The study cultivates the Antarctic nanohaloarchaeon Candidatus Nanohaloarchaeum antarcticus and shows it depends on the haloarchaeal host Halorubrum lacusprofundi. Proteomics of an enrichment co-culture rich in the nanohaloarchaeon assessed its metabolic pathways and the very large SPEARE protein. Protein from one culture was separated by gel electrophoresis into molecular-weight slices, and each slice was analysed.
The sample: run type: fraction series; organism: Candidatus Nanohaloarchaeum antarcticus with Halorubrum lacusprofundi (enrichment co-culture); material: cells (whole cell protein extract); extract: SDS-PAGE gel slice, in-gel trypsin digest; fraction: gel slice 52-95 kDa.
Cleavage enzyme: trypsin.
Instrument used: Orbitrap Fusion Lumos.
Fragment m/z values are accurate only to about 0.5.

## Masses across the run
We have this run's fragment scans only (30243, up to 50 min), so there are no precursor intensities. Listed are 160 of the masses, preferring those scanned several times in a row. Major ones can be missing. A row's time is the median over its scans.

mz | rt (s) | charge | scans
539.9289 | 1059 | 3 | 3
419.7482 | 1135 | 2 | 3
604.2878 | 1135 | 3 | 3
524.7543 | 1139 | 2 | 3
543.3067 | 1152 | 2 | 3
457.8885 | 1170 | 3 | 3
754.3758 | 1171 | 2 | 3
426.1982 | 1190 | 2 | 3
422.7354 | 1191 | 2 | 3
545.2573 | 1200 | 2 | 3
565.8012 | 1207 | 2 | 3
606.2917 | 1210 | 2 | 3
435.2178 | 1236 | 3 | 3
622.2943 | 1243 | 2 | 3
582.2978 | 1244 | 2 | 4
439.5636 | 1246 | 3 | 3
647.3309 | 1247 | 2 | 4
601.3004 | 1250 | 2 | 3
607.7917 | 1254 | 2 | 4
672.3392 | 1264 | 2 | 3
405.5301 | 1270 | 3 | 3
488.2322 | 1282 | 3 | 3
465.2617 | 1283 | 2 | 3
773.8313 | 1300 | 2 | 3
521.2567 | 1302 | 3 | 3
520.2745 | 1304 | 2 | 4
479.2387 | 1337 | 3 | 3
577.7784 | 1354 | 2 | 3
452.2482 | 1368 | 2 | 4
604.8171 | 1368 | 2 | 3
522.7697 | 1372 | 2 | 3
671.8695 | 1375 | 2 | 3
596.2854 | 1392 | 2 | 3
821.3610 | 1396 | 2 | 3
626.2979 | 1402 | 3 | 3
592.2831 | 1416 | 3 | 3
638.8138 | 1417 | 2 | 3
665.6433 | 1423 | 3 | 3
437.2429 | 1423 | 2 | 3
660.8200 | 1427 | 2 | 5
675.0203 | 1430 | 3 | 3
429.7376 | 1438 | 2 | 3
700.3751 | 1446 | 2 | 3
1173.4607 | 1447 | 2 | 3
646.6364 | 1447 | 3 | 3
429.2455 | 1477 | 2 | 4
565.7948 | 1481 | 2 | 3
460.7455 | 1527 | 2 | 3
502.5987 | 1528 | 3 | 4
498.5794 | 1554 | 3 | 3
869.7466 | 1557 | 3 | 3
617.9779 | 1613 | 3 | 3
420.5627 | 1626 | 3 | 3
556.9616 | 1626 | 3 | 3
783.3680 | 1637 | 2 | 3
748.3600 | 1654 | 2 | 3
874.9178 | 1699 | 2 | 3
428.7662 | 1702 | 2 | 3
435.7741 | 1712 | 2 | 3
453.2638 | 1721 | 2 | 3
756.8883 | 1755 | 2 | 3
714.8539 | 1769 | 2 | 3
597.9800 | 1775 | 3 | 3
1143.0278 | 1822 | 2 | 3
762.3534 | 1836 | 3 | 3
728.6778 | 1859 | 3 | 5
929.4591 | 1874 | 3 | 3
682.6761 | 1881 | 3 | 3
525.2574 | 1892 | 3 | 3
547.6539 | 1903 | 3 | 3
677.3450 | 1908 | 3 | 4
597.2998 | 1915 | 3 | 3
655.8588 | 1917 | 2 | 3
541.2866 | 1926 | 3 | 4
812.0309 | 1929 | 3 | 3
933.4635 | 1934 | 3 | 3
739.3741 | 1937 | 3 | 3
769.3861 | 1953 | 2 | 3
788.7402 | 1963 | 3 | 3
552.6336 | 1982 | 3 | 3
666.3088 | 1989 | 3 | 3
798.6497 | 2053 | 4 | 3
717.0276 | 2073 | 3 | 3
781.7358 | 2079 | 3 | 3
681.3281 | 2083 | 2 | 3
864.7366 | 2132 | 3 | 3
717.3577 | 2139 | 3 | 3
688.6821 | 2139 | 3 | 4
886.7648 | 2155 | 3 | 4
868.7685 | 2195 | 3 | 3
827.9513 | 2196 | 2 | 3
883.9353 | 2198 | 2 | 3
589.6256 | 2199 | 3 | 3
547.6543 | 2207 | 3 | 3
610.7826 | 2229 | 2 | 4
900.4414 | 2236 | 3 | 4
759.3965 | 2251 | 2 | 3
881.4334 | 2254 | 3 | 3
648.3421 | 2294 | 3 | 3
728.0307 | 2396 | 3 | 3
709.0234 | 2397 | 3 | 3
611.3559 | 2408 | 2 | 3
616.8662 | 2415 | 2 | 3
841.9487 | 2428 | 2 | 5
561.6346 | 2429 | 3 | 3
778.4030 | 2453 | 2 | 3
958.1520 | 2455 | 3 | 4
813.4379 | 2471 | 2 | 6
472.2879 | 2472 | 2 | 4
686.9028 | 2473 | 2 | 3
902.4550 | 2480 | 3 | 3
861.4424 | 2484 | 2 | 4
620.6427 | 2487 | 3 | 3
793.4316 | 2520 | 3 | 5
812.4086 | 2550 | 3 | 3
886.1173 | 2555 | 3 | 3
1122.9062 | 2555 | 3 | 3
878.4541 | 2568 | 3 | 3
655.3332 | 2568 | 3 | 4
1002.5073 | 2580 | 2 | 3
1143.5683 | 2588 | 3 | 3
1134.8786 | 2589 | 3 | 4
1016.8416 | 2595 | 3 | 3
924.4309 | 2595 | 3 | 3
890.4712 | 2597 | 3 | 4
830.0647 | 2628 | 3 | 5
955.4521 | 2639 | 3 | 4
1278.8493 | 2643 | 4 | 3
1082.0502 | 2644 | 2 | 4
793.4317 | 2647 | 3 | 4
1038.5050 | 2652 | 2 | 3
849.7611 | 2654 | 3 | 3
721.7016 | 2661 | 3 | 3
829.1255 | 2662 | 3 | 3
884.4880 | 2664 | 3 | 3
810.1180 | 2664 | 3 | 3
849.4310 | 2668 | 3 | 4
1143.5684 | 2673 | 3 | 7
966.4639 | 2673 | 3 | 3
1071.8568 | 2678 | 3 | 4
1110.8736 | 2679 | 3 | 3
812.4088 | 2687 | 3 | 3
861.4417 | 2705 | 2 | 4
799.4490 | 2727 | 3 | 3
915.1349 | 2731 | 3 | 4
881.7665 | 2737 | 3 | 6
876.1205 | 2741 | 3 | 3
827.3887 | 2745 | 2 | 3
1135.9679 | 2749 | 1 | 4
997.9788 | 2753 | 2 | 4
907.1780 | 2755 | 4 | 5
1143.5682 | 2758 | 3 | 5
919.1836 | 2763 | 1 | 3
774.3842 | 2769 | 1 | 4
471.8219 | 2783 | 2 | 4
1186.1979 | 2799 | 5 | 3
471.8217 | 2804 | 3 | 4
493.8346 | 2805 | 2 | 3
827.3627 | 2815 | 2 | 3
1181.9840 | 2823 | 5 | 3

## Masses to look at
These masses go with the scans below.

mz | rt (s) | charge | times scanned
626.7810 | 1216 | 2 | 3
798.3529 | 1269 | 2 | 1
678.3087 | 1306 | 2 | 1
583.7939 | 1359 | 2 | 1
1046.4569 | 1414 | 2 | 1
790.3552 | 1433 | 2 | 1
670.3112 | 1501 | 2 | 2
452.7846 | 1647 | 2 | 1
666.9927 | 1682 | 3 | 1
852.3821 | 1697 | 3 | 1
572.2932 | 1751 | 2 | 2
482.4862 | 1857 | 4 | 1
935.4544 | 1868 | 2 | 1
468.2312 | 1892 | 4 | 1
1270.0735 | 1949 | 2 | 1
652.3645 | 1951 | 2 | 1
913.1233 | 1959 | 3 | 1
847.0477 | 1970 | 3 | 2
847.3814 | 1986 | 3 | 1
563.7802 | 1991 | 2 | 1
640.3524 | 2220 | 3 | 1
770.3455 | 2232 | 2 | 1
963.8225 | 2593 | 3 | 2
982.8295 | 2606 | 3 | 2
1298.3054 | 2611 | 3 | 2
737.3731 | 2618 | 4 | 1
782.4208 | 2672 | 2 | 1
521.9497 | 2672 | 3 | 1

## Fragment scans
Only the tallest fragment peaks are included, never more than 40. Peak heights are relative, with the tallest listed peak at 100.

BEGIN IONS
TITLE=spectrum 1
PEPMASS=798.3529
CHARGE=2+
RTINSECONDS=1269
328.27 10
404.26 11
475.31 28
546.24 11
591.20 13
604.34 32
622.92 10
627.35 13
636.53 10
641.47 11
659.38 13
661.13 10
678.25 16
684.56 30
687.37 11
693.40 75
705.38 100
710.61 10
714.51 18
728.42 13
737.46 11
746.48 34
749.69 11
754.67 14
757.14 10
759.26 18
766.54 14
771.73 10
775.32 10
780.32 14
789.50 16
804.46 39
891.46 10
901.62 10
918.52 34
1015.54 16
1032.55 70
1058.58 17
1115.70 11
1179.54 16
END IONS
Fragment assignments: y_3 at 404.26; y_4 at 475.31; y_5 at 604.34; y_6 at 705.38; y_7 at 804.46; y_8 at 918.52; y_9 at 1032.55; y_10 at 1179.54; b_6 at 678.25; b_8 at 891.46; y_6-H2O at 687.37; y_9-NH3 at 1015.54; b_5-H2O at 546.24; b_7-NH3 at 775.32; precursor-H2O^2 at 789.50
Sequence: ADETM[+15.9949]NNVTEAQTR [99%]

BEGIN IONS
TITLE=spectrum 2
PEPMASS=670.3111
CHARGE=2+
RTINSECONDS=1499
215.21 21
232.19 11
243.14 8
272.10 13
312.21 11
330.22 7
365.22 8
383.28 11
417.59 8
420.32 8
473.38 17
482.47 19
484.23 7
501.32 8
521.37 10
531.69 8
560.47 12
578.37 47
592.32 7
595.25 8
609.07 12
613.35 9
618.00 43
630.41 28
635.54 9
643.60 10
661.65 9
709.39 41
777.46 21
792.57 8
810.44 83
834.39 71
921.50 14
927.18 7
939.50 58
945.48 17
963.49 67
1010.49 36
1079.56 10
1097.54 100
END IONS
Fragment assignments: y_4 at 420.32; y_5 at 521.37; y_6 at 578.37; y_7 at 709.39; y_8 at 810.44; y_9 at 939.50; y_10 at 1010.49; y_11 at 1097.54; b_2 at 243.14; b_3 at 330.22; y_8-H2O at 792.57; y_9-H2O at 921.50; y_11-H2O at 1079.56; b_3-H2O at 312.21; b_4-H2O at 383.28; b_6-H2O at 613.35; a_2 at 215.21; precursor-H2O^2 at 661.65
Sequence: ELSAETMGTTGSR [99%]

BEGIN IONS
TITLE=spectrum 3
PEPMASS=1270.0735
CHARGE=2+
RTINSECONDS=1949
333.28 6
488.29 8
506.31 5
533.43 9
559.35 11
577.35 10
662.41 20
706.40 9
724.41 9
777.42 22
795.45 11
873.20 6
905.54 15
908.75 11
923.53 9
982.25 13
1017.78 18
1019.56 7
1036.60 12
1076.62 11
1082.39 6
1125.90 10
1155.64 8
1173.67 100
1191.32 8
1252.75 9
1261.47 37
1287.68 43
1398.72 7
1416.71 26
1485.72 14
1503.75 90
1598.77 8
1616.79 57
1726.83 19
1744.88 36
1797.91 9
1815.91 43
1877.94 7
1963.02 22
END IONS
Fragment assignments: y_3 at 333.28; y_5 at 533.43; y_6 at 662.41; y_8 at 905.54; y_10 at 1076.62; y_11 at 1173.67; y_12 at 1287.68; y_13 at 1416.71; y_14 at 1503.75; y_15 at 1616.79; y_16 at 1744.88; y_17 at 1815.91; y_17^2 at 908.75; y_18 at 1963.02; y_18^2 at 982.25; y_19^2 at 1017.78; y_20^2 at 1082.39; y_21^2 at 1125.90; y_22^2 at 1191.32; b_5 at 506.31; b_6 at 577.35; b_7 at 724.41; b_8 at 795.45; b_9 at 923.53; b_10 at 1036.60; b_12 at 1252.75; b_18 at 1877.94; y_11-H2O at 1155.64; y_13-H2O at 1398.72; y_14-H2O at 1485.72; y_15-H2O at 1598.77; y_16-H2O at 1726.83; y_17-H2O at 1797.91; b_5-H2O at 488.29; b_6-H2O at 559.35; b_7-H2O at 706.40; y_7 or b_8-H2O at 777.42; precursor-H2O^2 at 1261.47
Sequence: SAMSEAFAQLSENPGNKDEAESAR [99%]

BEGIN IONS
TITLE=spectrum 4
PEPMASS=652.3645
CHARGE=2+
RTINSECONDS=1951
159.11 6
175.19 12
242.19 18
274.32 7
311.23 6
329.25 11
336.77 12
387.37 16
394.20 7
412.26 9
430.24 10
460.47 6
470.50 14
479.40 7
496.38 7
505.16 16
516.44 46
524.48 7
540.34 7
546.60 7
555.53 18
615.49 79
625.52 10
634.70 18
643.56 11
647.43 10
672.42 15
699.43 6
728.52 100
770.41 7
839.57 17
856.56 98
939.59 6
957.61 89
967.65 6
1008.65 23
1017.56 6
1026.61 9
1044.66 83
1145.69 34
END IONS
Fragment assignments: y_1 at 175.19; y_2 at 274.32; y_3 at 387.37; y_4 at 516.44; y_5 at 615.49; y_6 at 728.52; y_7 at 856.56; y_8 at 957.61; y_8^2 at 479.40; y_9 at 1044.66; y_10 at 1145.69; b_2 at 159.11; y_7-NH3 at 839.57; y_8-H2O at 939.59; y_8-H2O^2 at 470.50; y_9-H2O at 1026.61; b_3-H2O at 242.19; b_4-H2O at 329.25; b_5-H2O at 430.24; b_7-NH3 at 672.42; b_8-H2O at 770.41; precursor-H2O^2 at 643.56
Sequence: GTTSTQLVELVR [99%]

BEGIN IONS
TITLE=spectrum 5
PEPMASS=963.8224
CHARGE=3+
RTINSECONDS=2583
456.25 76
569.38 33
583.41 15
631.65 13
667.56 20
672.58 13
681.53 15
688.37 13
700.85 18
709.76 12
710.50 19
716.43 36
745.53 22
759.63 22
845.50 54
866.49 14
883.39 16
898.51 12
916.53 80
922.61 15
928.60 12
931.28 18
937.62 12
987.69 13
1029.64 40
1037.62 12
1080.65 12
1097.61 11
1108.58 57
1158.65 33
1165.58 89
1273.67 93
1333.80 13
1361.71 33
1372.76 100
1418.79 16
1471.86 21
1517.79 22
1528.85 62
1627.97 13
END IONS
Fragment assignments: y_4 at 456.25; y_5 at 569.38; y_6 at 716.43; y_7 at 845.50; y_8 at 916.53; y_9 at 1029.64; y_10 at 1158.65; y_11 at 1273.67; y_12 at 1372.76; y_13 at 1471.86; y_14 at 1528.85; y_15 at 1627.97; b_10 at 883.39; b_12 at 1037.62; b_13 at 1108.58; b_14 at 1165.58; b_14^2 at 583.41; b_15^2 at 631.65; b_16 at 1361.71; b_16^2 at 681.53; b_17 at 1418.79; b_17^2 at 709.76; b_18 at 1517.79; b_18^2 at 759.63; b_20^2 at 866.49; b_21^2 at 931.28; b_22^2 at 987.69; y_8-H2O at 898.51; b_16-H2O^2 at 672.58; b_17-H2O^2 at 700.85; y_23-H2O^2 or a_13 at 1080.65
Sequence: TFATPHGGGGPGAGPVGVVDELAEFLPSPR [99%]

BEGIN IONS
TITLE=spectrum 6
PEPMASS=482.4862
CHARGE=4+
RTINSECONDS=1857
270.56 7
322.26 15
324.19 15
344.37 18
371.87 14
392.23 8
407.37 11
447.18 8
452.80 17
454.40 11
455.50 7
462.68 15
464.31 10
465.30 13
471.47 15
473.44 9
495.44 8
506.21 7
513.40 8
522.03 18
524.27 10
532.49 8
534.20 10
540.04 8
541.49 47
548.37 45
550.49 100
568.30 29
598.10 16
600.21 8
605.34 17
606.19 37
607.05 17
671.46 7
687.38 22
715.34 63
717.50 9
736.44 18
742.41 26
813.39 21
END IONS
Fragment assignments: no assignments
Sequence: unassigned

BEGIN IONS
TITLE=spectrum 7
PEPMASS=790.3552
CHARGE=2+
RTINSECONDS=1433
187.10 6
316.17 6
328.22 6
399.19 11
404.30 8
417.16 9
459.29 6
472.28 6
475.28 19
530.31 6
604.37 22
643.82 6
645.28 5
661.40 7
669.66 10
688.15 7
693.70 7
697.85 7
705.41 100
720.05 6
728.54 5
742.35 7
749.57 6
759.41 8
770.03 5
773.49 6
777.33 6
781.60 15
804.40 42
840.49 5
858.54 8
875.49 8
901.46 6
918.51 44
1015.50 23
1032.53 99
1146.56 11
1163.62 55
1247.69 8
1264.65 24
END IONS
Against scan 1, this peptide measures about 16.00 Da lighter. The peaks in common include that scan's y_3, y_4, y_5, y_6, y_7, y_8 and y_9. Shifted by that mass: that scan's b_8 to 875.49, y_10 to 1163.62.
Fragment assignments: y_3 at 404.30; y_4 at 475.28; y_5 at 604.37; y_6 at 705.41; y_7 at 804.40; y_8 at 918.51; y_9 at 1032.53; y_10 at 1163.62; y_11 at 1264.65; b_2 at 187.10; b_3 at 316.17; b_4 at 417.16; b_8 at 875.49; y_8-NH3 at 901.46; y_9-NH3 at 1015.50; y_10-NH3 at 1146.56; y_11-NH3 at 1247.69; b_4-H2O at 399.19; b_5-H2O at 530.31; b_6-NH3 at 645.28; b_7-NH3 at 759.41; precursor-H2O^2 at 781.60
Sequence: ADETMNNVTEAQTR [99%]

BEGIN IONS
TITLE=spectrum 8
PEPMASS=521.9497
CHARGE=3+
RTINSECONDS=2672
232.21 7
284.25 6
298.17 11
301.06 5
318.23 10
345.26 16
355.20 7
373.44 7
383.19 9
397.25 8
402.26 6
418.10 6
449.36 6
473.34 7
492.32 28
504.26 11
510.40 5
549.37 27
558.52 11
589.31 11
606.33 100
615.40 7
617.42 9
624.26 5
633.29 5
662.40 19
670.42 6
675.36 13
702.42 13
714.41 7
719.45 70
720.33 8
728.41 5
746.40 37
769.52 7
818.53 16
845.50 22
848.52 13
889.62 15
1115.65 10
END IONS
Fragment assignments: y_2 at 232.21; y_3 at 345.26; y_4 at 492.32; y_5 at 606.33; y_6 at 719.45; y_7 at 818.53; y_8 at 889.62; y_10 at 1115.65; y_10^2 at 558.52; b_3 at 318.23; b_4 at 449.36; b_6 at 675.36; b_7 at 746.40; b_8 at 845.50; y_5-NH3 at 589.31; y_6-NH3 at 702.42; y_10-H2O^2 at 549.37; b_7-H2O at 728.41; y_6 isotope at 720.33
Sequence: LGFMPEAVINFLGR [99%]

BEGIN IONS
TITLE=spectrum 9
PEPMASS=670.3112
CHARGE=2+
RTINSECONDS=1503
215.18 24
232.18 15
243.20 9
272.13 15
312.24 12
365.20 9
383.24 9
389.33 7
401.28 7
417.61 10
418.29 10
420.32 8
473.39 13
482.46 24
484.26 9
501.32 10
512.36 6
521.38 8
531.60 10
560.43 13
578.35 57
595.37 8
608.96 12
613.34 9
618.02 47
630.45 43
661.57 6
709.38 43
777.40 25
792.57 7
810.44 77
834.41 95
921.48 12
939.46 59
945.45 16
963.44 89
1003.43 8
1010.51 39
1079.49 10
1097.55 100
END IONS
Same precursor as scan 2 and at about the same time. Recurring here: that scan's y_4, y_5, y_6, y_7, y_8, y_9, y_10 and y_11.
Fragment assignments: y_4 at 420.32; y_5 at 521.38; y_6 at 578.35; y_7 at 709.38; y_8 at 810.44; y_9 at 939.46; y_10 at 1010.51; y_11 at 1097.55; b_2 at 243.20; b_4 at 401.28; y_8-H2O at 792.57; y_9-H2O at 921.48; y_11-H2O at 1079.49; b_3-H2O at 312.24; b_4-H2O at 383.24; b_5-H2O at 512.36; b_6-H2O at 613.34; b_10-H2O at 1003.43; a_2 at 215.18; precursor-H2O^2 at 661.57
Sequence: ELSAETMGTTGSR [99%]

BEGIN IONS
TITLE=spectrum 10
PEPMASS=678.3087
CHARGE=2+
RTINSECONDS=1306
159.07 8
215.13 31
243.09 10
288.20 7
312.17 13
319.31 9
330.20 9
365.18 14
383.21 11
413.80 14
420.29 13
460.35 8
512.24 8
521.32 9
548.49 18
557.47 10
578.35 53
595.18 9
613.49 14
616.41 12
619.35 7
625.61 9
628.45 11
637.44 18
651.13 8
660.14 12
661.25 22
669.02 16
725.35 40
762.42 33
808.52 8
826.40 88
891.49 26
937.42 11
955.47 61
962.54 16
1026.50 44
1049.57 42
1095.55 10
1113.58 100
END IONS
Against scan 9, this peptide measures about 16.00 Da heavier. Recurring here: that scan's b_2, y_4, y_5 and y_6. Shifted by that mass: scan 9's y_7 to 725.35, y_8 to 826.40, y_9 to 955.47, y_10 to 1026.50, y_11 to 1113.58.
Fragment assignments: y_3 at 319.31; y_4 at 420.29; y_5 at 521.32; y_6 at 578.35; y_7 at 725.35; y_8 at 826.40; y_8^2 at 413.80; y_9 at 955.47; y_10 at 1026.50; y_11 at 1113.58; y_11^2 at 557.47; b_2 at 243.09; b_3 at 330.20; y_8-H2O at 808.52; y_9-H2O at 937.42; y_11-H2O at 1095.55; y_11-H2O^2 at 548.49; b_3-H2O at 312.17; b_4-H2O at 383.21; b_5-H2O at 512.24; a_2 at 215.13
Sequence: ELSAETM[+15.9949]GTTGSR [99%]

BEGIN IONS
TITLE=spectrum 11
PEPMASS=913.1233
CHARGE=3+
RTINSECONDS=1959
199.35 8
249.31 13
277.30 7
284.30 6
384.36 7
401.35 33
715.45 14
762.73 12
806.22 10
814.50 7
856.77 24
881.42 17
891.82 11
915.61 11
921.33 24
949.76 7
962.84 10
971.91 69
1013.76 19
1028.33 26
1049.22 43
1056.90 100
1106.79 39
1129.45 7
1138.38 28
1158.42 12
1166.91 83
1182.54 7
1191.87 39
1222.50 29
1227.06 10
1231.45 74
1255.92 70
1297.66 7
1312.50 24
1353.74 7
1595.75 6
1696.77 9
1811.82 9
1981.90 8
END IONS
Fragment assignments: no assignments
Sequence: no reliable match

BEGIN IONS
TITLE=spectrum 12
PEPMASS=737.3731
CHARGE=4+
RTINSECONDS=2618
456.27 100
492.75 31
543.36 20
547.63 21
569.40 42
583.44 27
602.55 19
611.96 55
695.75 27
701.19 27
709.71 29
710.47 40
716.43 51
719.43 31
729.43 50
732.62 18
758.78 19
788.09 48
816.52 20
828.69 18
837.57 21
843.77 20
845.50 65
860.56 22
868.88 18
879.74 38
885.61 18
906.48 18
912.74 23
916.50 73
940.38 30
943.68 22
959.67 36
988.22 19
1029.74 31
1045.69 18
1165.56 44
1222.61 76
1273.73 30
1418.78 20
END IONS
Fragment assignments: y_4 at 456.27; y_5 at 569.40; y_6 at 716.43; y_7 at 845.50; y_8 at 916.50; y_9 at 1029.74; y_11 at 1273.73; b_10 at 940.38; b_13 at 1165.56; b_13^2 at 583.44; b_14 at 1222.61; b_14^2 at 611.96; b_16 at 1418.78; b_16^2 at 709.71; b_18^2 at 788.09; b_19^2 at 837.57; b_21^2 at 959.67; b_17-H2O^2 at 729.43; b_19-H2O^2 at 828.69
Sequence: TFATPH[+57.0215]GGGGPGAGPVGVVDELAEFLPSPR [30%]

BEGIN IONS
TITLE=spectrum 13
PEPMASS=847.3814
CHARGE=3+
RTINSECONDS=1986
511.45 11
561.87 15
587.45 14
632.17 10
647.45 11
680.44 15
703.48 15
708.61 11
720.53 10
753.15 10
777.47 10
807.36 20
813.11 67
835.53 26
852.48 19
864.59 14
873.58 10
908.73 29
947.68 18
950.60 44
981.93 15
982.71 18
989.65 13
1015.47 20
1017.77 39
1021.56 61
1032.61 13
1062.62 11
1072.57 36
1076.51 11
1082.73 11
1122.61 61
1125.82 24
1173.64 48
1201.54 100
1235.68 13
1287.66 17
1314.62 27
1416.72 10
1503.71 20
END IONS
Fragment assignments: y_7 at 777.47; y_10 at 1076.51; y_11 at 1173.64; y_11^2 at 587.45; y_12 at 1287.66; y_13 at 1416.72; y_14 at 1503.71; y_17^2 at 908.73; y_18^2 at 981.93; y_19^2 at 1017.77; y_21^2 at 1125.82
Sequence: SAMSEAFAQLSENPGNKDEAESAR as its M+1 isotope [45%]; or SAMSEAFAQ[+0.9840]LSENPGNKDEAESAR [30%]; or SAMSEAFAQLSEN[+0.9840]PGNKDEAESAR [10%]

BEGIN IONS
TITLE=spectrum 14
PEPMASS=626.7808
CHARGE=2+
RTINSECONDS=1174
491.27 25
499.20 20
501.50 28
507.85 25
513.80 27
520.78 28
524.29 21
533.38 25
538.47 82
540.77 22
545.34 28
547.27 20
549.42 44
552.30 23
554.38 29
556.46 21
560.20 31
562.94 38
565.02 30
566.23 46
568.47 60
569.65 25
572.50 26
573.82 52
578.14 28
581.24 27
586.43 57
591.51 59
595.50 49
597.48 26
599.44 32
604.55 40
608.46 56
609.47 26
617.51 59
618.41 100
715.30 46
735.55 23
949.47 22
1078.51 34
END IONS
Fragment assignments: y_4 at 538.47; b_6 at 715.30; b_8 at 949.47; b_9 at 1078.51; precursor-H2O^2 at 617.51
Sequence: REGQEDAYER [40%]

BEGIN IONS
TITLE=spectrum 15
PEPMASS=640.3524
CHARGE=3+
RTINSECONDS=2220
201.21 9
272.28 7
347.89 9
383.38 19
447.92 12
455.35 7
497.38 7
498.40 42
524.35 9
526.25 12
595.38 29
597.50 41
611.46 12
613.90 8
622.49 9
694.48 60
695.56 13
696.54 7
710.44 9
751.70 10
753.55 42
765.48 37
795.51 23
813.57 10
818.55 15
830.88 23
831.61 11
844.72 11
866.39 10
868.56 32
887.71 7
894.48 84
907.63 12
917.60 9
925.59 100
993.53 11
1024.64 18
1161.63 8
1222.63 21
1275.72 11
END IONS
Fragment assignments: y_3^2 at 201.21; y_4 at 498.40; y_5 at 597.50; y_6 at 696.54; y_7 at 753.55; y_8 at 868.56; y_9 at 925.59; y_10 at 1024.64; b_5 at 524.35; b_6 at 595.38; b_7 at 694.48; b_7^2 at 347.89; b_8 at 765.48; b_9 at 894.48; b_9^2 at 447.92; b_10 at 993.53; b_10^2 at 497.38; b_11^2 at 526.25; b_13 at 1222.63; y_9-H2O at 907.63; b_8^2 or y_3-H2O at 383.38; b_7 isotope at 695.56
Sequence: HGIDTAVAEVGDGVVPLLR as its M+1 isotope [99%]

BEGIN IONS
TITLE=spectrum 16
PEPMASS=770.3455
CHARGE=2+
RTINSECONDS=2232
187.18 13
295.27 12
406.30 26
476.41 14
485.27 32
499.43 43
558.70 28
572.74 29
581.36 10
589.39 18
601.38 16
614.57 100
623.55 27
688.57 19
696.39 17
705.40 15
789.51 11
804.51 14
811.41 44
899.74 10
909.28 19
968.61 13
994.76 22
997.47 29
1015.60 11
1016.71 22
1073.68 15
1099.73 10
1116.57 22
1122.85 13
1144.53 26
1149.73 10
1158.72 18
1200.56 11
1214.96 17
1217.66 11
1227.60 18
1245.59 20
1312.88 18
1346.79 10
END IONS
Fragment assignments: y_2 at 295.27; b_5 at 581.36; b_6 at 696.39; b_7 at 811.41; b_7^2 at 406.30; b_8 at 997.47; b_8^2 at 499.43; b_9 at 1144.53; b_10 at 1245.59; b_10^2 at 623.55; b_10-H2O at 1227.60; b_10-H2O^2 at 614.57; a_9 at 1116.57
Sequence: RTDAHDDWFTYL [98%]

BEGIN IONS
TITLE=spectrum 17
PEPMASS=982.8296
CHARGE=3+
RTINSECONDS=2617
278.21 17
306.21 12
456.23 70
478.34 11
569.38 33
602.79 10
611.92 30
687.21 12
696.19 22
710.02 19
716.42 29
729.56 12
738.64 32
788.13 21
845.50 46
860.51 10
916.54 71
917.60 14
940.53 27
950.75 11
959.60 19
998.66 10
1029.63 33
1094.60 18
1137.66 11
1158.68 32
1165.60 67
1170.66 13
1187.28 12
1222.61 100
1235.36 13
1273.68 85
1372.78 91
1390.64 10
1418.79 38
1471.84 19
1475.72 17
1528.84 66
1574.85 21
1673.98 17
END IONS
Fragment assignments: y_4 at 456.23; y_5 at 569.38; y_6 at 716.42; y_7 at 845.50; y_8 at 916.54; y_9 at 1029.63; y_10 at 1158.68; y_11 at 1273.68; y_12 at 1372.78; y_12^2 at 687.21; y_13 at 1471.84; y_14 at 1528.84; y_26^2 at 1235.36; b_2 at 306.21; b_4 at 478.34; b_10 at 940.53; b_12 at 1094.60; b_13 at 1165.60; b_14 at 1222.61; b_14^2 at 611.92; b_16 at 1418.79; b_16^2 at 710.02; b_17 at 1475.72; b_17^2 at 738.64; b_18 at 1574.85; b_18^2 at 788.13; b_19 at 1673.98; b_21^2 at 959.60; b_14-H2O^2 at 602.79; b_17-H2O^2 at 729.56; b_21-H2O^2 at 950.75; a_2 at 278.21; a_13 at 1137.66; y_8 isotope at 917.60
Sequence: [+57.0215]-TFATPHGGGGPGAGPVGVVDELAEFLPSPR [35%]; or TFATPH[+57.0215]GGGGPGAGPVGVVDELAEFLPSPR [25%]
The site of the modification is ambiguous.

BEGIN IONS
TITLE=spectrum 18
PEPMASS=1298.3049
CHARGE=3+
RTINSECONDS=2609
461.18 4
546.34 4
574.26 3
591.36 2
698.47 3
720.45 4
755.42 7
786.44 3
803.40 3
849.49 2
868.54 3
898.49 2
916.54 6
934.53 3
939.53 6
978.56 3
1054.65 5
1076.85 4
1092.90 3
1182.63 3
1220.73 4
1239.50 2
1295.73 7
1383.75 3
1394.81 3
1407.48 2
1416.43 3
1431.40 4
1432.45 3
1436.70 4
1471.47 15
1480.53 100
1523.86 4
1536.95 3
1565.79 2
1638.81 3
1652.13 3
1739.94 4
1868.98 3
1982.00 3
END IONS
Fragment assignments: y_6 at 698.47; y_7 at 755.42; y_8 at 868.54; y_9 at 939.53; y_10 at 1054.65; y_11 at 1182.63; y_12 at 1295.73; y_14 at 1523.86; y_15 at 1638.81; y_16 at 1739.94; y_17 at 1868.98; y_18 at 1982.00; y_28^2 at 1480.53; y_31^2 at 1652.13; b_5 at 591.36; b_6 at 720.45; b_8 at 934.53; y_28-H2O^2 at 1471.47; b_4-NH3 at 461.18; b_5-NH3 at 574.26; b_7-H2O at 803.40; b_8-H2O at 916.54
Sequence: QEYGIETLPPNLGAAVEELETDEVLQDALGPHTSEK [99%]

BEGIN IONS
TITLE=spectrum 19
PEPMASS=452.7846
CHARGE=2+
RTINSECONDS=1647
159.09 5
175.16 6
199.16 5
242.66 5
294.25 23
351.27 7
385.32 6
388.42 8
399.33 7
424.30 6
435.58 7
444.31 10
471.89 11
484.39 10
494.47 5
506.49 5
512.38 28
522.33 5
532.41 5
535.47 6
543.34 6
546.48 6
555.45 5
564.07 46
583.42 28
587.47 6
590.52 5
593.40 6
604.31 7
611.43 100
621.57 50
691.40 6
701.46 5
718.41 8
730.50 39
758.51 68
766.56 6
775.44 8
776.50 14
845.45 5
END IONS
Fragment assignments: y_2 at 294.25; y_4 at 506.49; b_3 at 399.33; b_4 at 512.38; b_5 at 611.43; b_6 at 758.51; b_4-H2O at 494.47; b_5-H2O at 593.40; a_4 at 484.39; a_5 at 583.42; a_6 at 730.50
Sequence: LREIVFK [45%]

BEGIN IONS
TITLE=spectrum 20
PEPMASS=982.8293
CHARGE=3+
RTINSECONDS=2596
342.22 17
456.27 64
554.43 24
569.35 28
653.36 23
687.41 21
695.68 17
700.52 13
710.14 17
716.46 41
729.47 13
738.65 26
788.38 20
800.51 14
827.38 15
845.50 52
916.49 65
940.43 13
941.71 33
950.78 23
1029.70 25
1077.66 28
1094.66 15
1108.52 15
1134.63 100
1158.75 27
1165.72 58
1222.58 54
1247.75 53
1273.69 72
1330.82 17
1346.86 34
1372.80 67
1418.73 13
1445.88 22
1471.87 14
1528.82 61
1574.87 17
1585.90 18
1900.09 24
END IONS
Relative to scan 5, the neutral mass is about 57.02 Da heavier. Recurring here: that scan's y_7, y_8, y_9, y_10, y_11, y_12, y_13 and y_14. Shifted by that mass: that scan's b_10 to 940.43, b_12 to 1094.66, b_13 to 1165.72, b_14 to 1222.58, b_16 to 1418.73.
Fragment assignments: y_4 at 456.27; y_5 at 569.35; y_6 at 716.46; y_7 at 845.50; y_8 at 916.49; y_9 at 1029.70; y_10 at 1158.75; y_11 at 1273.69; y_12 at 1372.80; y_13 at 1471.87; y_14 at 1528.82; b_10 at 940.43; b_12 at 1094.66; b_13 at 1165.72; b_14 at 1222.58; b_16 at 1418.73; b_16^2 at 710.14; b_17^2 at 738.65; b_18 at 1574.87; b_18^2 at 788.38; y_3-NH3 at 342.22; b_17-H2O^2 at 729.47; b_21-H2O^2 at 950.78
Sequence: TFATPH[+57.0215]GGGGPGAGPVGVVDELAEFLPSPR [50%]; or [+57.0215]-TFATPHGGGGPGAGPVGVVDELAEFLPSPR [10%]
The site of the modification is ambiguous.

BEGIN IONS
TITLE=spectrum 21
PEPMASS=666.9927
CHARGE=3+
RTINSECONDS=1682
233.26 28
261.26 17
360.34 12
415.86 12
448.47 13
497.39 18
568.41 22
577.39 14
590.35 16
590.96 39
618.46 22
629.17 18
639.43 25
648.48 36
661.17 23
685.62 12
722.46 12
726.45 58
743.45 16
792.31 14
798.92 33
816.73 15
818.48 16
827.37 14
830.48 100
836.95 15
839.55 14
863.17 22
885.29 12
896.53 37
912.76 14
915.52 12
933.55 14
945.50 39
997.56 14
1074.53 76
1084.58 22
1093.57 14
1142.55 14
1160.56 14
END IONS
Fragment assignments: y_3 at 360.34; y_4 at 497.39; y_5 at 568.41; y_6 at 639.43; y_7 at 726.45; y_8 at 839.55; y_9 at 896.53; y_10 at 997.56; y_11 at 1084.58; y_13^2 at 629.17; y_14^2 at 685.62; y_16^2 at 816.73; y_17^2 at 885.29; b_6 at 743.45; b_8 at 915.52; b_11 at 1160.56; b_11-H2O at 1142.55; precursor-H2O^3 at 661.17
Sequence: TEHDFLTASTGLSAAHGQR [99%]

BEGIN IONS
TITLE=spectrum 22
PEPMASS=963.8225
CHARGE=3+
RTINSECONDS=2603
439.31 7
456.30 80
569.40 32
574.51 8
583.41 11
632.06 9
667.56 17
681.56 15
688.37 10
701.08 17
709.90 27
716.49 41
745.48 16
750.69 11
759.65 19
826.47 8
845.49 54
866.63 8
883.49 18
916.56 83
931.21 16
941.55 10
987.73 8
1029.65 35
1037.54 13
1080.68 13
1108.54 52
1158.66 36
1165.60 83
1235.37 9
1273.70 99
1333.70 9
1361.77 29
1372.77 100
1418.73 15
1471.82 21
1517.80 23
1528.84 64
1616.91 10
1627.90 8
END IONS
Same precursor as scan 5 and at about the same time. The peaks in common include scan 5's y_8, y_9, y_10, y_11, y_12, y_13, y_14 and y_15.
Fragment assignments: y_4 at 456.30; y_5 at 569.40; y_6 at 716.49; y_7 at 845.49; y_8 at 916.56; y_9 at 1029.65; y_10 at 1158.66; y_11 at 1273.70; y_12 at 1372.77; y_13 at 1471.82; y_14 at 1528.84; y_15 at 1627.90; y_26^2 at 1235.37; b_9 at 826.47; b_10 at 883.49; b_12 at 1037.54; b_13 at 1108.54; b_14 at 1165.60; b_14^2 at 583.41; b_15^2 at 632.06; b_16 at 1361.77; b_16^2 at 681.56; b_17 at 1418.73; b_17^2 at 709.90; b_18 at 1517.80; b_18^2 at 759.65; b_19 at 1616.91; b_20^2 at 866.63; b_21^2 at 931.21; b_22^2 at 987.73; y_4-NH3 at 439.31; b_14-H2O^2 at 574.51; b_17-H2O^2 at 701.08; b_18-H2O^2 at 750.69; a_16 at 1333.70
Sequence: TFATPHGGGGPGAGPVGVVDELAEFLPSPR [99%]

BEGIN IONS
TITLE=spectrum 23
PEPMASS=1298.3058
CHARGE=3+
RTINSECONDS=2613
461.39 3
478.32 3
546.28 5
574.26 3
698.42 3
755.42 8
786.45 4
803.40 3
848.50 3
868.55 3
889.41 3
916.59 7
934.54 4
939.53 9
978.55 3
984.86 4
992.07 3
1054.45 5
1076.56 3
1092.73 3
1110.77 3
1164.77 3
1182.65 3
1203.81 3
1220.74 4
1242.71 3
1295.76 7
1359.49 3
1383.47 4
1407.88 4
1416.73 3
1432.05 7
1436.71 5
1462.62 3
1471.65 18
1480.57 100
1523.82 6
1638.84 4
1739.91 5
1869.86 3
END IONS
Same precursor as scan 18 and at about the same time. Shared peaks include that scan's y_9, y_10, y_11, y_12, y_14, y_15, y_16 and y_28^2.
Fragment assignments: y_6 at 698.42; y_7 at 755.42; y_8 at 868.55; y_9 at 939.53; y_10 at 1054.45; y_11 at 1182.65; y_12 at 1295.76; y_14 at 1523.82; y_15 at 1638.84; y_16 at 1739.91; y_26^2 at 1383.47; y_27^2 at 1432.05; y_28^2 at 1480.57; b_4 at 478.32; b_8 at 934.54; b_11 at 1242.71; b_5-NH3 at 574.26; b_7-H2O at 803.40; y_28-H2O^2 or y_28-NH3^2 at 1471.65
Sequence: QEYGIETLPPNLGAAVEELETDEVLQDALGPHTSEK [90%]

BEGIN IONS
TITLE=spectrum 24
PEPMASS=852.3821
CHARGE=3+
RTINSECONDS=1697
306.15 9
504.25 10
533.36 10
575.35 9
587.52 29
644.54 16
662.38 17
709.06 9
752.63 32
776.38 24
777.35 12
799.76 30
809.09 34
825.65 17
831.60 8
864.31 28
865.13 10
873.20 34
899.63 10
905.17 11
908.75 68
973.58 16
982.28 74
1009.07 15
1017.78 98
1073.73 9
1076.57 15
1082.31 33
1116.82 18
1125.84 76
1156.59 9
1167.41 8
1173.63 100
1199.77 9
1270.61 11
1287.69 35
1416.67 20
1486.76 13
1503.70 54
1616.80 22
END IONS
Compared with scan 3, the neutral mass is about 15.99 Da heavier. Recurring here: scan 3's y_13, y_14, y_15, y_17^2, y_18^2, y_19^2, y_20^2 and y_21^2.
Fragment assignments: y_5 at 533.36; y_6 at 662.38; y_10 at 1076.57; y_11 at 1173.63; y_11^2 at 587.52; y_12 at 1287.69; y_12^2 at 644.54; y_13 at 1416.67; y_13^2 at 709.06; y_14 at 1503.70; y_14^2 at 752.63; y_15 at 1616.80; y_15^2 at 809.09; y_16^2 at 873.20; y_17^2 at 908.75; y_18^2 at 982.28; y_19^2 at 1017.78; y_20^2 at 1082.31; y_21^2 at 1125.84; b_3 at 306.15; y_11-NH3 at 1156.59; y_12-NH3 at 1270.61; y_17-H2O^2 at 899.63; b_5-H2O at 504.25; b_6-H2O at 575.35
Sequence: SAM[+15.9949]SEAFAQLSENPGNKDEAESAR [99%]

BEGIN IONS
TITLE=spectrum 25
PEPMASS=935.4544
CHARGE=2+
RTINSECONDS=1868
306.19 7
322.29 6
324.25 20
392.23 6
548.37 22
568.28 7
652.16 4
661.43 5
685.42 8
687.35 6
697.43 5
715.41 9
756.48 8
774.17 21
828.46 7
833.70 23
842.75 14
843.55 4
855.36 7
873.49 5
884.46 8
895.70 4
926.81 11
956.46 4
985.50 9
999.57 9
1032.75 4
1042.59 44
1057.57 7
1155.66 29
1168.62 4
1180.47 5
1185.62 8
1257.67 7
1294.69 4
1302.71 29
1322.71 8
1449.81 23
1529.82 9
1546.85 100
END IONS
Fragment assignments: y_2 at 322.29; y_4 at 548.37; y_5 at 685.42; y_6 at 756.48; y_7 at 884.46; y_8 at 985.50; y_9 at 1042.59; y_10 at 1155.66; y_11 at 1302.71; y_11^2 at 652.16; y_12 at 1449.81; y_13 at 1546.85; y_13^2 at 774.17; y_14^2 at 842.75; b_3 at 324.25; b_5 at 568.28; b_6 at 715.41; b_7 at 828.46; b_11 at 1185.62; b_12 at 1322.71; y_13-NH3 at 1529.82; y_14-H2O^2 at 833.70; b_3-H2O at 306.19; b_6-H2O at 697.43; b_11-NH3 at 1168.62; a_6 at 687.35; a_12 at 1294.69; precursor-H2O^2 at 926.81
Sequence: ADHPFFLGTQAHPEFR [99%]

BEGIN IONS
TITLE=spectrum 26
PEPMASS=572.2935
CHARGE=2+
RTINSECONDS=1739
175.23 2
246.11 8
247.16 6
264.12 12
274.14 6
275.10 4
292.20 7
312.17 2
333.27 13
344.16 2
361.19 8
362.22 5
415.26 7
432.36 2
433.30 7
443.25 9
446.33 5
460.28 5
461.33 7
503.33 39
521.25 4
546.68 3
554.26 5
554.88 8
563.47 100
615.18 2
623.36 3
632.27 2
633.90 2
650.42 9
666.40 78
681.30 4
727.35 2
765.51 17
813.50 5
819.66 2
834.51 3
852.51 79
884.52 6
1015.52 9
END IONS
Fragment assignments: y_1 at 175.23; y_3 at 333.27; y_4 at 446.33; y_5 at 503.33; y_6 at 666.40; y_7 at 765.51; y_8 at 852.51; y_9 at 1015.52; b_2 at 292.20; y_8-H2O at 834.51; b_2-H2O at 274.14; b_3-H2O at 361.19; b_4-H2O at 460.28; b_4-NH3 at 461.33; b_5-H2O at 623.36; b_6-NH3 at 681.30; a_2 at 264.12; precursor-H2O^2 at 563.47
Sequence: QYSVYGIASR [99%]

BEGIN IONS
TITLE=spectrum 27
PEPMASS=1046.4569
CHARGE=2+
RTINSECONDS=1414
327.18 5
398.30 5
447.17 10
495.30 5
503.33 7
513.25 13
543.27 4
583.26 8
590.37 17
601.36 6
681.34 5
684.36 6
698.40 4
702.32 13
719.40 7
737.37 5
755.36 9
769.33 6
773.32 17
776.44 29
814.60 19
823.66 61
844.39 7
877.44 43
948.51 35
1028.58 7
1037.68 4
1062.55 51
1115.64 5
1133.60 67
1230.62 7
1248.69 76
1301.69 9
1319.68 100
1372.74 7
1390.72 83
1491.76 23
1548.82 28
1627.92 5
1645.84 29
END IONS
Fragment assignments: y_5 at 503.33; y_6 at 590.37; y_7 at 719.40; y_8 at 776.44; y_9 at 877.44; y_10 at 948.51; y_11 at 1062.55; y_12 at 1133.60; y_13 at 1248.69; y_14 at 1319.68; y_15 at 1390.72; y_16 at 1491.76; y_17 at 1548.82; y_18 at 1645.84; y_18^2 at 823.66; b_4 at 447.17; b_6 at 601.36; b_7 at 702.32; b_8 at 773.32; b_9 at 844.39; y_3-H2O at 327.18; y_12-H2O at 1115.64; y_13-H2O at 1230.62; y_14-H2O at 1301.69; y_15-H2O at 1372.74; y_16-H2O^2 at 737.37; y_18-H2O at 1627.92; y_18-H2O^2 at 814.60; b_6-H2O at 583.26; b_7-H2O at 684.36; b_8-H2O at 755.36; precursor-H2O^2 at 1037.68
Sequence: TDDDPGTAADANATGESGTAVR [99%]

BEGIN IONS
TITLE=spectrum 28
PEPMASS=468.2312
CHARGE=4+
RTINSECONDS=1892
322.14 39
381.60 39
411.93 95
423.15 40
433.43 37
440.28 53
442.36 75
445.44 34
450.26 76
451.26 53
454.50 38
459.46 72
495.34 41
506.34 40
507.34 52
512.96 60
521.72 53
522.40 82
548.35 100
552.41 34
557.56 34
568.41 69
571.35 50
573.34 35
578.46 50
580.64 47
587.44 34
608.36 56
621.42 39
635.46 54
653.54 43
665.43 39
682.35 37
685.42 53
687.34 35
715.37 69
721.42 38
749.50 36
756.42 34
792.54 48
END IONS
The same neutral mass as scan 25, in a different charge state and at about the same time. Recurring here: scan 25's b_6, y_2, y_4, y_5 and y_6.
Fragment assignments: y_2 at 322.14; y_3 at 451.26; y_4 at 548.35; y_5 at 685.42; y_6 at 756.42; y_9^2 at 521.72; y_10^2 at 578.46; b_6 at 715.37
Sequence: ADHPFFLGTQAHPEFR [99%]

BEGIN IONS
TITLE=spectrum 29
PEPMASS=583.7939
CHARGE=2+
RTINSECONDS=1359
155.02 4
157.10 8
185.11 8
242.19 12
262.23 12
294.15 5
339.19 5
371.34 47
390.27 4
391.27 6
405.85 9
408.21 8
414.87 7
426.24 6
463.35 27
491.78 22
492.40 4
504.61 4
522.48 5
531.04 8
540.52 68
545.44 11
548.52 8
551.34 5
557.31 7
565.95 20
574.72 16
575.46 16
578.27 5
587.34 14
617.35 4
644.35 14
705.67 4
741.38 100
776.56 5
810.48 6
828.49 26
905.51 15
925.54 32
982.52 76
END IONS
Fragment assignments: y_2 at 262.23; y_3 at 391.27; y_5 at 587.34; y_6 at 644.35; y_7 at 741.38; y_7^2 at 371.34; y_8 at 828.49; y_8^2 at 414.87; y_9 at 925.54; y_9^2 at 463.35; y_10 at 982.52; y_10^2 at 491.78; y_11^2 at 540.52; b_2 at 185.11; b_3 at 242.19; b_4 at 339.19; b_5 at 426.24; b_9 at 776.56; b_10 at 905.51; y_8-H2O at 810.48; y_8-H2O^2 at 405.85; b_5-H2O at 408.21; a_2 at 157.10; precursor-H2O^2 at 574.72
Sequence: SPGPSPGPVESR [99%]

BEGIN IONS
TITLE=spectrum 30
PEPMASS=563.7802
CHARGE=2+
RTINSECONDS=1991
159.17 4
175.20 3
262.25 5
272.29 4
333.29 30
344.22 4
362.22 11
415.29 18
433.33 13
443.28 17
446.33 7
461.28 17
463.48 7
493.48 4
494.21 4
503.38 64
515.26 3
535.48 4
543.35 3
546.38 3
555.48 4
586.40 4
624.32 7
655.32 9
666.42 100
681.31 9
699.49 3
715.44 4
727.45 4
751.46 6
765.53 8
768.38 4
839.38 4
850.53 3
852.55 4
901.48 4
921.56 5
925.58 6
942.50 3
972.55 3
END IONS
Against scan 26, this peptide measures about 17.03 Da lighter. Shared peaks include that scan's y_1, y_3, y_4, y_5, y_6, y_7 and y_8.
Fragment assignments: y_1 at 175.20; y_2 at 262.25; y_3 at 333.29; y_4 at 446.33; y_5 at 503.38; y_6 at 666.42; y_7 at 765.53; y_8 at 852.55; b_3 at 362.22; b_4 at 461.28; b_5 at 624.32; b_6 at 681.31; b_3-H2O at 344.22; b_4-H2O at 443.28; a_4 at 433.33
Sequence: [-17.0265]-QYSVYGIASR [99%]

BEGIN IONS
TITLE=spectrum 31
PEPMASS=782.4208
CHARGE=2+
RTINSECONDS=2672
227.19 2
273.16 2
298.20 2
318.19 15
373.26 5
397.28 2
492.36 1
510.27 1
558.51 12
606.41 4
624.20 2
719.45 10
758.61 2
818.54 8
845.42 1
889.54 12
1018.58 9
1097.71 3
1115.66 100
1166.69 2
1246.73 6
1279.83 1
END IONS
The same neutral mass as scan 8, in a different charge state and at about the same time. Recurring here: scan 8's b_8, y_4, y_5, y_6, y_7, y_8, y_10 and y_10^2.
Fragment assignments: y_4 at 492.36; y_5 at 606.41; y_6 at 719.45; y_7 at 818.54; y_8 at 889.54; y_9 at 1018.58; y_10 at 1115.66; y_10^2 at 558.51; y_11 at 1246.73; y_11^2 at 624.20; b_3 at 318.19; b_8 at 845.42; y_10-H2O at 1097.71
Sequence: LGFMPEAVINFLGR [99%]

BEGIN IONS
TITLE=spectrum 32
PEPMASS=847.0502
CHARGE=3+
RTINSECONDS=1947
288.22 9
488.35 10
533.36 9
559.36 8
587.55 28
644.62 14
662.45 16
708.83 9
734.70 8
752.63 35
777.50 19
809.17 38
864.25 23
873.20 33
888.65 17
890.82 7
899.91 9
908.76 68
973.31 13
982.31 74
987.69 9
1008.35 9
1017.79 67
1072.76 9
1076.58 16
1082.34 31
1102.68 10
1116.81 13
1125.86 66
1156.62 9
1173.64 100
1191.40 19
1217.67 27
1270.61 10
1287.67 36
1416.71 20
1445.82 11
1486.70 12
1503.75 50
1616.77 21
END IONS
The same neutral mass as scan 3, at another charge and at about the same time. Shared peaks include scan 3's y_13, y_14, y_17^2, y_18^2, y_19^2, y_20^2, y_21^2 and y_22^2.
Fragment assignments: y_5 at 533.36; y_6 at 662.45; y_7 at 777.50; y_10 at 1076.58; y_11 at 1173.64; y_11^2 at 587.55; y_12 at 1287.67; y_12^2 at 644.62; y_13 at 1416.71; y_13^2 at 708.83; y_14 at 1503.75; y_14^2 at 752.63; y_15^2 at 809.17; y_16^2 at 873.20; y_17^2 at 908.76; y_18^2 at 982.31; y_19^2 at 1017.79; y_20^2 at 1082.34; y_21^2 at 1125.86; y_22^2 at 1191.40; y_11-NH3 at 1156.62; y_12-NH3 at 1270.61; y_14-NH3 at 1486.70; y_21-H2O^2 at 1116.81; y_23-H2O^2 at 1217.67; b_5-H2O at 488.35; b_6-H2O at 559.36; y_15 or b_16-H2O at 1616.77
Sequence: SAMSEAFAQLSENPGNKDEAESAR [99%]

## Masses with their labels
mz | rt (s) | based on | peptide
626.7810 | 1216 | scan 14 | REGQEDAYER (only a guess)
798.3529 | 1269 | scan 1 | ADETM[+15.9949]NNVTEAQTR
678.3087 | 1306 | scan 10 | ELSAETM[+15.9949]GTTGSR
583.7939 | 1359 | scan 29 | SPGPSPGPVESR
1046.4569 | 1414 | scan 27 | TDDDPGTAADANATGESGTAVR
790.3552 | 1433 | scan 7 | ADETMNNVTEAQTR
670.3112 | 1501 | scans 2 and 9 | ELSAETMGTTGSR
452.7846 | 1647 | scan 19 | LREIVFK (only a guess)
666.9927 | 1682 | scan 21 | TEHDFLTASTGLSAAHGQR
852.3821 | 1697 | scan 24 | SAM[+15.9949]SEAFAQLSENPGNKDEAESAR
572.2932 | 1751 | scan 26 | QYSVYGIASR
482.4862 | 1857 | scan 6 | unknown
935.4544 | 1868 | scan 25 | ADHPFFLGTQAHPEFR
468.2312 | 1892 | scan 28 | ADHPFFLGTQAHPEFR
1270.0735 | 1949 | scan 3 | SAMSEAFAQLSENPGNKDEAESAR
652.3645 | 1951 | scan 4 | GTTSTQLVELVR
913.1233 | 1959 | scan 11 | unknown
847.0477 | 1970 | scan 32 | SAMSEAFAQLSENPGNKDEAESAR
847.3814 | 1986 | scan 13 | SAMSEAFAQLSENPGNKDEAESAR as its M+1 isotope (modification uncertain)
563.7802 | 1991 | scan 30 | [-17.0265]-QYSVYGIASR
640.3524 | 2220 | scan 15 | HGIDTAVAEVGDGVVPLLR as its M+1 isotope
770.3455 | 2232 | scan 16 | RTDAHDDWFTYL
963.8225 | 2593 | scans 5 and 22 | TFATPHGGGGPGAGPVGVVDELAEFLPSPR
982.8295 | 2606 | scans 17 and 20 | TFATPH[+57.0215]GGGGPGAGPVGVVDELAEFLPSPR (uncertain)
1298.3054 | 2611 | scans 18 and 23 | QEYGIETLPPNLGAAVEELETDEVLQDALGPHTSEK
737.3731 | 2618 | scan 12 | TFATPH[+57.0215]GGGGPGAGPVGVVDELAEFLPSPR (only a guess)
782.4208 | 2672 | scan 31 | LGFMPEAVINFLGR
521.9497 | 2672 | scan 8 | LGFMPEAVINFLGR